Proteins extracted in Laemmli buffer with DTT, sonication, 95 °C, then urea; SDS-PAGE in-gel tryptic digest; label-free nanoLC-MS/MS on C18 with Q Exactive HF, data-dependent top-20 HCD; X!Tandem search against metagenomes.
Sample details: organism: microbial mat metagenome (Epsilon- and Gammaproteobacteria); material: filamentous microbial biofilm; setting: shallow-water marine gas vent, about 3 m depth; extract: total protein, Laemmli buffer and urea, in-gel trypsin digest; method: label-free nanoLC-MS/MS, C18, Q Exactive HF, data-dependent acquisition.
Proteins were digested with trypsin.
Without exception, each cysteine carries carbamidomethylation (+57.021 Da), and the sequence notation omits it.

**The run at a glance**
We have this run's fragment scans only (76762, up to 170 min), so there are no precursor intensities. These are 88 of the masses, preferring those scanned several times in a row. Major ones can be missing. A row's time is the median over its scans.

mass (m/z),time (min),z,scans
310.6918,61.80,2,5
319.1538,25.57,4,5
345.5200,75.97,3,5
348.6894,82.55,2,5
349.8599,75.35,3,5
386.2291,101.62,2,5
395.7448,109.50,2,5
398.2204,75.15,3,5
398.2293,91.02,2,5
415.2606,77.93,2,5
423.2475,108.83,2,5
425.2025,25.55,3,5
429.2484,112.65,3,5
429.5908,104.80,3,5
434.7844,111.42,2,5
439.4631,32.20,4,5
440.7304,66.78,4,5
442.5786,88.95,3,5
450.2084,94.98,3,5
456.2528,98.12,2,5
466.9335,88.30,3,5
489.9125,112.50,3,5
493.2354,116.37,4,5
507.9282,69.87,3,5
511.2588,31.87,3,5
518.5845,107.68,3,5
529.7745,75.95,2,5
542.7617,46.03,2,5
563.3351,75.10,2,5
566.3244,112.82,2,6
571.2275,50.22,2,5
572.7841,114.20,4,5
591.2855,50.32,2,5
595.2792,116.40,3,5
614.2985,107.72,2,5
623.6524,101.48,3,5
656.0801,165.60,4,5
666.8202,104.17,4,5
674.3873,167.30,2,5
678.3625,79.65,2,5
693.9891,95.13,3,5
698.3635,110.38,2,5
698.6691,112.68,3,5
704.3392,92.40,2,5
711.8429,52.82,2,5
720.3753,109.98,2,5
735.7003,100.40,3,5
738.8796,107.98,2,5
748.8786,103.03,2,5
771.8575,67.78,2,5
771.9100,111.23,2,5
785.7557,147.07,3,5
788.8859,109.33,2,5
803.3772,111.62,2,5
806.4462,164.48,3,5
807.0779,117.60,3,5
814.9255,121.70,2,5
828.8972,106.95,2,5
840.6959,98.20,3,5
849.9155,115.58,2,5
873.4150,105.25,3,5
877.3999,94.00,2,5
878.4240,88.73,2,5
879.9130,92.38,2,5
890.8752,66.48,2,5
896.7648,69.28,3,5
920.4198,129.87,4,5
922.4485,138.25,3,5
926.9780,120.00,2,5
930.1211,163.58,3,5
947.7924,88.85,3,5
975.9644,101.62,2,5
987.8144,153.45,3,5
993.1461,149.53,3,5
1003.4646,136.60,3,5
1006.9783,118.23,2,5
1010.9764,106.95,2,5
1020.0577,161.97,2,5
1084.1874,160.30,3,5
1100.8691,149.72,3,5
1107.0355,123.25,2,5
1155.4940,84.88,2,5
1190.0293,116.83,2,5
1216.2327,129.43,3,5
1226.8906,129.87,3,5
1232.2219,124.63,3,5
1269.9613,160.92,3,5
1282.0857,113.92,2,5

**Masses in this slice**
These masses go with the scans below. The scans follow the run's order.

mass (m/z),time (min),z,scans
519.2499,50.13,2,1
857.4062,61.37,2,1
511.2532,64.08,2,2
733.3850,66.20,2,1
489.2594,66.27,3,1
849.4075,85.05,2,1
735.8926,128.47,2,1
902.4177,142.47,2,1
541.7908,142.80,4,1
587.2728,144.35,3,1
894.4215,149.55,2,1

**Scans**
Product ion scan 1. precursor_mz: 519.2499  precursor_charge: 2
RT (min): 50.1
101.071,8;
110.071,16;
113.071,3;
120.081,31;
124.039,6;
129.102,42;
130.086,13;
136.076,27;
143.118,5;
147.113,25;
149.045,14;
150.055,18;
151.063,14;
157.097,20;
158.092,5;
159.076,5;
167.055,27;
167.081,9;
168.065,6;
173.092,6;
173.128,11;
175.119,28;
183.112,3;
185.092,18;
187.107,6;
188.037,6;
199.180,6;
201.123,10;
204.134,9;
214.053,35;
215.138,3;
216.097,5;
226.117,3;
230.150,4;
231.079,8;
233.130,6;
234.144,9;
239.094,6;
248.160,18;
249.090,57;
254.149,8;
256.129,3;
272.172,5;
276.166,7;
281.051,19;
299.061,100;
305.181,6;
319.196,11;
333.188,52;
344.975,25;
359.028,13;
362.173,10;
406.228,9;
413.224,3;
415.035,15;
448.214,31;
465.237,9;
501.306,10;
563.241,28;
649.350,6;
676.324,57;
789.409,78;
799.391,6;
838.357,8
Explained peaks: 175.12 [y1] | 276.17 [y2] | 333.19 [y3] | 448.21 [y4] | 563.24 [y5] | 676.32 [y6] | 789.41 [y7] | 249.09 [b2] | 362.17 [b3] | 158.09 [y1-NH3] | 216.10 [y4-NH3++] | 185.09 [b2-CH4SO] | 231.08 [b2-H2O]
Likeliest peptide: TM(ox)ILDDGTR (secure, 99%)

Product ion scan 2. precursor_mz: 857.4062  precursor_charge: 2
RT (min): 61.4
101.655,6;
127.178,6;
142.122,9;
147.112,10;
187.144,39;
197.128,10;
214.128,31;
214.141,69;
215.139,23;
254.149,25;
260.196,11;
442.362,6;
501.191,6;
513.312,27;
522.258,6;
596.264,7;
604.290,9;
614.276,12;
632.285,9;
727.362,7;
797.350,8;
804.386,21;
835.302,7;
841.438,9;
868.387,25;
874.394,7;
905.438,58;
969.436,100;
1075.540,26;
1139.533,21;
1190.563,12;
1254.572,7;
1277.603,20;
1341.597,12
Explained peaks: 147.11 [y1] | 260.20 [y2] | 522.26 [y4] | 797.35 [y6] | 868.39 [y7] | 969.44 [y8] | 1139.53 [y10] | 1254.57 [y11] | 1341.60 [y12] | 215.14 [b2] | 632.29 [b7] | 804.39 [y7-CH4SO] | 905.44 [y8-CH4SO] | 1075.54 [y10-CH4SO] | 1190.56 [y11-CH4SO] | 1277.60 [y12-CH4SO] | 197.13 [b2-H2O] | 254.15 [b3-H2O] | 614.28 [b7-H2O] | 727.36 [b8-H2O] | 187.14 [a2] | 604.29 [a7]
Likeliest peptide: ITGTSDGITAM(ox)QM(ox)DIK (secure, 99%)

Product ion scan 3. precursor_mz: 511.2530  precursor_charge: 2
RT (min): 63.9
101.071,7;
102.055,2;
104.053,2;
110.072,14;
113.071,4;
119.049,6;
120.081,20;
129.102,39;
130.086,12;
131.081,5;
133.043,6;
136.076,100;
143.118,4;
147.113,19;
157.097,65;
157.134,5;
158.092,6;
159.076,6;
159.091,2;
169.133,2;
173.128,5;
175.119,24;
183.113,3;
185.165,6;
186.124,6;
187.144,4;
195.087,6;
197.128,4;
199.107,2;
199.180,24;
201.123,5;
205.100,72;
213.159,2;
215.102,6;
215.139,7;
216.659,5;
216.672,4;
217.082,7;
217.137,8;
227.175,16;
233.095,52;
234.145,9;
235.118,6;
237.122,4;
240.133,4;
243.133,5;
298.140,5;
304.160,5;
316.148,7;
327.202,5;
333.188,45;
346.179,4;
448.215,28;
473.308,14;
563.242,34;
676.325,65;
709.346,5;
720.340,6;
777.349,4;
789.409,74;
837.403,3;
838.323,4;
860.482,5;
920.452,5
Against scan 1, the neutral mass is about 15.99 Da lighter. Shared peaks include scan 1's y1, y3, y4, y5, y6 and y7. Moved by the same mass: that scan's b2 to 233.10, b3 to 346.18.
Explained peaks: 175.12 [y1] | 333.19 [y3] | 448.22 [y4] | 563.24 [y5] | 676.33 [y6] | 789.41 [y7] | 920.45 [y8] | 233.10 [b2] | 346.18 [b3] | 158.09 [y1-NH3] | 205.10 [a2] | 131.08 [internal GT-CO] | 159.08 [internal GT] | 199.18 [internal IL-CO] | 227.18 [internal IL] | 104.05 [M immonium]
Likeliest peptide: TMILDDGTR (secure, 99%)

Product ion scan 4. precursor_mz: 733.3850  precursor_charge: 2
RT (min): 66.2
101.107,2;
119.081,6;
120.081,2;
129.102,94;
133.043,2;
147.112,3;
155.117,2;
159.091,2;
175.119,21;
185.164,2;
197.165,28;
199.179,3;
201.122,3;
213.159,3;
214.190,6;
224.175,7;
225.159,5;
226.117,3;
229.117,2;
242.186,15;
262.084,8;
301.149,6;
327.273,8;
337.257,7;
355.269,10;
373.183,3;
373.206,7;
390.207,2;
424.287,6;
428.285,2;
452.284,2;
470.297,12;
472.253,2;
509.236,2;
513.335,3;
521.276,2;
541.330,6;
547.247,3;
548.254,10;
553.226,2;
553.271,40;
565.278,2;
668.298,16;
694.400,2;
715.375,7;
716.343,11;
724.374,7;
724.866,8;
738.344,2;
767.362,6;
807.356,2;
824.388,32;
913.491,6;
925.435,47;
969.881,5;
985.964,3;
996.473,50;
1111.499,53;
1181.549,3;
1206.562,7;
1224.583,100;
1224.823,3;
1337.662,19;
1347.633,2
Explained peaks: 175.12 [y1] | 390.21 [y3] | 553.27 [y4] | 668.30 [y5] | 767.36 [y6] | 824.39 [y7] | 925.44 [y8] | 996.47 [y9] | 1111.50 [y10] | 1224.58 [y11] | 1337.66 [y12] | 242.19 [b2] | 355.27 [b3] | 470.30 [b4] | 541.33 [b5] | 913.49 [b9] | 373.18 [y3-NH3] | 807.36 [y7-NH3] | 547.25 [y10-H2O++] | 1206.56 [y11-H2O] | 224.18 [b2-H2O] | 225.16 [b2-NH3] | 337.26 [b3-H2O] | 452.28 [b4-H2O] | 101.11 [a1] | 214.19 [a2] | 327.27 [a3] | 513.34 [a5] | 724.37 [prec-H2O++] | 724.87 [prec-NH3++] | 201.12 [internal LD-CO] | 229.12 [internal LD]
Likeliest peptide: KILDATGVDYNTR (secure, 99%)

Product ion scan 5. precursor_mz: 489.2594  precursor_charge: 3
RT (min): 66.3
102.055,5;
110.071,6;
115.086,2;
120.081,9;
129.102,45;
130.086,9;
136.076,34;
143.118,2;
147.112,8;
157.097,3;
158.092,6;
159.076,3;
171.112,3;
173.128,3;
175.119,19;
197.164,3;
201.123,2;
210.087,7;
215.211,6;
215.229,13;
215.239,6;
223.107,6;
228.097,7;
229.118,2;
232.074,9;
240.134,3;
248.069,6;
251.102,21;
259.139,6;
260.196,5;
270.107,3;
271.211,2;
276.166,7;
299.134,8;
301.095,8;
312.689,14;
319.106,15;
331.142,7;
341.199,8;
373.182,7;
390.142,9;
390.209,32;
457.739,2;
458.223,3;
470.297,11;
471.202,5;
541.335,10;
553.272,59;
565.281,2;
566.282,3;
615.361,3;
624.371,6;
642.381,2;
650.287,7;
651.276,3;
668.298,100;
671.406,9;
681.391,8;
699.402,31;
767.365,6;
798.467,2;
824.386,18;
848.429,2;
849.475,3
The same neutral mass as scan 4, in a different charge state and at about the same time. Shared peaks include that scan's b4, b5, y1, y3, y4, y5, y6 and y7.
Explained peaks: 175.12 [y1] | 276.17 [y2] | 390.21 [y3] | 553.27 [y4] | 668.30 [y5] | 767.37 [y6] | 824.39 [y7] | 470.30 [b4] | 541.34 [b5] | 642.38 [b6] | 699.40 [b7] | 798.47 [b8] | 158.09 [y1-NH3] | 259.14 [y2-NH3] | 373.18 [y3-NH3] | 650.29 [y5-H2O] | 651.28 [y5-NH3] | 624.37 [b6-H2O] | 312.69 [b6-H2O++] | 681.39 [b7-H2O] | 341.20 [b7-H2O++] | 671.41 [a7] | 129.10 [internal GV-CO] | 157.10 [internal GV] | 159.08 [internal TG] | 201.12 [internal LD-CO] | 229.12 [internal LD] | 136.08 [Y immonium]
Likeliest peptide: KILDATGVDYNTR (secure, 99%)

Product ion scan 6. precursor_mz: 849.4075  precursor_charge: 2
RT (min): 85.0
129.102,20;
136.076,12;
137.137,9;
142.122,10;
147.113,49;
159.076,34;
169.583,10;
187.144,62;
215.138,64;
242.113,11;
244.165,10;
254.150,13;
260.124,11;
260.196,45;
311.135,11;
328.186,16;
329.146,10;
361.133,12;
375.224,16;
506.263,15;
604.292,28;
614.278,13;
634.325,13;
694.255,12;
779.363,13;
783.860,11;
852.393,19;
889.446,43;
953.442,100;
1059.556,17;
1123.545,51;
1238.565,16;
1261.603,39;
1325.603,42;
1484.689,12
Relative to scan 2, this peptide measures about 16.00 Da lighter. The peaks in common include scan 2's b2, y1 and y2. Moved by the same mass: that scan's y4 to 506.26, y7 to 852.39, y8 to 953.44, y10 to 1123.55, y11 to 1238.57.
Explained peaks: 147.11 [y1] | 260.20 [y2] | 375.22 [y3] | 506.26 [y4] | 634.33 [y5] | 852.39 [y7] | 953.44 [y8] | 1123.55 [y10] | 1238.57 [y11] | 1325.60 [y12] | 215.14 [b2] | 129.10 [y1-H2O] | 889.45 [y8-CH4SO] | 1261.60 [y12-CH4SO] | 783.86 [y15-H2O++] | 254.15 [b3-H2O] | 614.28 [b7-H2O] | 187.14 [a2] | 244.17 [a3] | 159.08 [internal TG] | 242.11 [internal TGT-H2O] | 260.12 [internal TGT] | 361.13 [internal GTSD]
Likeliest peptide: ITGTSDGITAM(ox)QMDIK (secure, 99%)

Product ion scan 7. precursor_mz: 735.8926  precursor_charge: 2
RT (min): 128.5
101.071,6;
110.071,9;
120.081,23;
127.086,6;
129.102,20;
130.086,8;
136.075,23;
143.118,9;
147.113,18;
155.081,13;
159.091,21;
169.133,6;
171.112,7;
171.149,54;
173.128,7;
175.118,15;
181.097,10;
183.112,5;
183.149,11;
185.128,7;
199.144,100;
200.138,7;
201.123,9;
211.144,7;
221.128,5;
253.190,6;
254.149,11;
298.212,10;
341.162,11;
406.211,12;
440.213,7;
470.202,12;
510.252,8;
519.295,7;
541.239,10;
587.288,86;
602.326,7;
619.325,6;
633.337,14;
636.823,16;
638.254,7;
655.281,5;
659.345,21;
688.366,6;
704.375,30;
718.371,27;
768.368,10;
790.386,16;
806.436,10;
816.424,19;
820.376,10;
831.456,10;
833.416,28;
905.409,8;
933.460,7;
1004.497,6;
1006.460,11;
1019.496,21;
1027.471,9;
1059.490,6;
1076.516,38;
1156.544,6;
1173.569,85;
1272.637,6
Explained peaks: 147.11 [y1] | 406.21 [y3] | 519.30 [y4] | 633.34 [y5] | 704.38 [y6] | 833.42 [y7] | 1019.50 [y8] | 510.25 [y8++] | 1076.52 [y9] | 1173.57 [y10] | 587.29 [y10++] | 1272.64 [y11] | 636.82 [y11++] | 199.14 [b2] | 298.21 [b3] | 129.10 [y1-H2O] | 130.09 [y1-NH3] | 1059.49 [y9-NH3] | 1156.54 [y10-NH3] | 171.15 [a2] | 127.09 [internal PG-CO] | 155.08 [internal PG] | 254.15 [internal VPG] | 341.16 [internal PGW] | 470.20 [internal PGWE] | 541.24 [internal PGWEA] | 655.28 [internal PGWEAN] | 159.09 [W immonium]
Likeliest peptide: VVVPGWEANLCVK (secure, 99%)

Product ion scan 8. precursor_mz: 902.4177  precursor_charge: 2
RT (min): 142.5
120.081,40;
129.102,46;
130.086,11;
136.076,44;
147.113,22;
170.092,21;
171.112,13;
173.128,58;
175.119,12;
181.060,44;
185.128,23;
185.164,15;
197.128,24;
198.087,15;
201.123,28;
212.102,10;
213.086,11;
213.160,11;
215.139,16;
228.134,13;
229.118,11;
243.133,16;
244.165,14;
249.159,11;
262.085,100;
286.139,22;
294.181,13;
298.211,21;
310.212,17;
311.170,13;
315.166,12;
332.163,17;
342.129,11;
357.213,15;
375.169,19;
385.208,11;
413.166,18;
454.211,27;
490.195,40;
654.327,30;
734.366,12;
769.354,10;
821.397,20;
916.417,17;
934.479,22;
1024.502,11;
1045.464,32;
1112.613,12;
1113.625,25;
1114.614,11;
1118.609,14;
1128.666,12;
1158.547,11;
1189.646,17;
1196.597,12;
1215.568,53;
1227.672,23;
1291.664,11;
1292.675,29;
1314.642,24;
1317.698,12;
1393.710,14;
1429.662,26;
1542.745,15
Explained peaks: no ion series assigned
Likeliest peptide: no reliable match

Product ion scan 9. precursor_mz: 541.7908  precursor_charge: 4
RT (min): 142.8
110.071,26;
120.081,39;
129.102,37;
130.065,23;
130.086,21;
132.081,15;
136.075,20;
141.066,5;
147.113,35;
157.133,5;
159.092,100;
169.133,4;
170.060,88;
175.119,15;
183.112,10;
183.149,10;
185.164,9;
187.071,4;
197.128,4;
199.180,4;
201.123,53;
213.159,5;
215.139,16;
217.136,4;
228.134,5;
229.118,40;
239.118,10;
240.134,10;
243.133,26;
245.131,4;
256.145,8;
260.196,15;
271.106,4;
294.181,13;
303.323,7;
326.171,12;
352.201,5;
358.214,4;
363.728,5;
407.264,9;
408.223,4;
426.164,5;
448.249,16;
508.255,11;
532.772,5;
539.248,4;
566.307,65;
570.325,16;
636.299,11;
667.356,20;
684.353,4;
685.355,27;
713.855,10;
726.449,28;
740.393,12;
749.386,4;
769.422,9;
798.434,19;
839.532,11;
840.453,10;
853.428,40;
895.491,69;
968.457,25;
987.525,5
Explained peaks: 147.11 [y1] | 294.18 [y2] | 408.22 [y3] | 769.42 [y6] | 987.53 [y8] | 228.13 [b2] | 129.10 [y1-H2O] | 130.09 [y1-NH3] | 110.07 [H immonium] | 120.08 [F immonium]
Likeliest peptide: INIEQIEAQHFATFLNFK as its M+1 isotope (uncertain, 40%); IN(deam)IEQIEAQHFATFLNFK (uncertain, 40%); something else (outside chance, 20%)
The 1 Da shift has two readings: isotope or deamidation.

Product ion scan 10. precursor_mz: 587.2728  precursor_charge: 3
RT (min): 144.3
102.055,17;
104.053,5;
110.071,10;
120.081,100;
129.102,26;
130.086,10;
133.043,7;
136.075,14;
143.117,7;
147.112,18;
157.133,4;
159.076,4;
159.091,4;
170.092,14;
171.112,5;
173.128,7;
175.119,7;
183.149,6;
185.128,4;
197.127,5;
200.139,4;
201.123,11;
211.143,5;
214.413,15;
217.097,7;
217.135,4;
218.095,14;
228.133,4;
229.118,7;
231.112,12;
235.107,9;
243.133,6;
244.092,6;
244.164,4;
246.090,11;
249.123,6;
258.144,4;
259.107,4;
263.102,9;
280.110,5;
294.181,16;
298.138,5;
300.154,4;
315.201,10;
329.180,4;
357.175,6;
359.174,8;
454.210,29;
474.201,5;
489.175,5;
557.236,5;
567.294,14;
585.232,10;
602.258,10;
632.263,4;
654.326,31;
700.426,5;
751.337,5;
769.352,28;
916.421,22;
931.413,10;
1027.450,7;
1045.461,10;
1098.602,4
Explained peaks: 147.11 [y1] | 294.18 [y2] | 454.21 [y3] | 567.29 [y4] | 654.33 [y5] | 769.35 [y6] | 916.42 [y7] | 1045.46 [y8] | 246.09 [b2] | 359.17 [b3] | 474.20 [b4] | 602.26 [b6] | 129.10 [y1-H2O] | 130.09 [y1-NH3] | 751.34 [y6-H2O] | 1027.45 [y8-H2O] | 585.23 [b6-NH3] | 218.10 [a2] | 143.12 [internal GI-CO] | 171.11 [internal GI] | 173.13 [internal SL-CO] | 201.12 [internal SL] | 229.12 [internal LD] | 235.11 [internal FD-CO] | 243.13 [internal IE] | 244.09 [internal DAG] | 263.10 [internal FD] | 300.15 [internal LDA] | 357.18 [internal LDAG] | 102.06 [E immonium] | 104.05 [M immonium] | 120.08 [F immonium] | 133.04 [C(cam) immonium]
Likeliest peptide: NMLDAGIEFDSLCFK (secure, 99%)

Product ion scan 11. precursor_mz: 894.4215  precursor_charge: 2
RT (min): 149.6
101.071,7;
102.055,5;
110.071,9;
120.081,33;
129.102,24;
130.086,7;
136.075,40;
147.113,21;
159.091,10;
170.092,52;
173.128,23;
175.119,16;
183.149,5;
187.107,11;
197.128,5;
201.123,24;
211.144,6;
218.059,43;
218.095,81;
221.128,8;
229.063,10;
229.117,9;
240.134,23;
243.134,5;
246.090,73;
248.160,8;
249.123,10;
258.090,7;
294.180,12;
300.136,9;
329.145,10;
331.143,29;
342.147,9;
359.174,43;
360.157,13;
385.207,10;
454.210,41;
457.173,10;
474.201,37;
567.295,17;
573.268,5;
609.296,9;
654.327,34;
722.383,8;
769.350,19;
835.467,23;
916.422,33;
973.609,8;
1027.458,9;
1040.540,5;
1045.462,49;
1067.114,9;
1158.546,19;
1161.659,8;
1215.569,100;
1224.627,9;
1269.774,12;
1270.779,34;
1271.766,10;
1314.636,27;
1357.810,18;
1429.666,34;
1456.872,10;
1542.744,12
Explained peaks: no ion series assigned
Likeliest peptide: not identified

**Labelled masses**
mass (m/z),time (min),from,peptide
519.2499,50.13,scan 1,TM(ox)ILDDGTR
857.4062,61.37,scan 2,ITGTSDGITAM(ox)QM(ox)DIK
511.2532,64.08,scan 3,TMILDDGTR
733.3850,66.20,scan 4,KILDATGVDYNTR
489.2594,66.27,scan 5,KILDATGVDYNTR
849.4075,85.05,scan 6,ITGTSDGITAM(ox)QMDIK
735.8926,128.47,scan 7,VVVPGWEANLCVK
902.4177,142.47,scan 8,unknown
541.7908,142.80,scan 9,INIEQIEAQHFATFLNFK as its M+1 isotope (only a guess)
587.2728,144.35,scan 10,NMLDAGIEFDSLCFK
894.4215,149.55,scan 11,unknown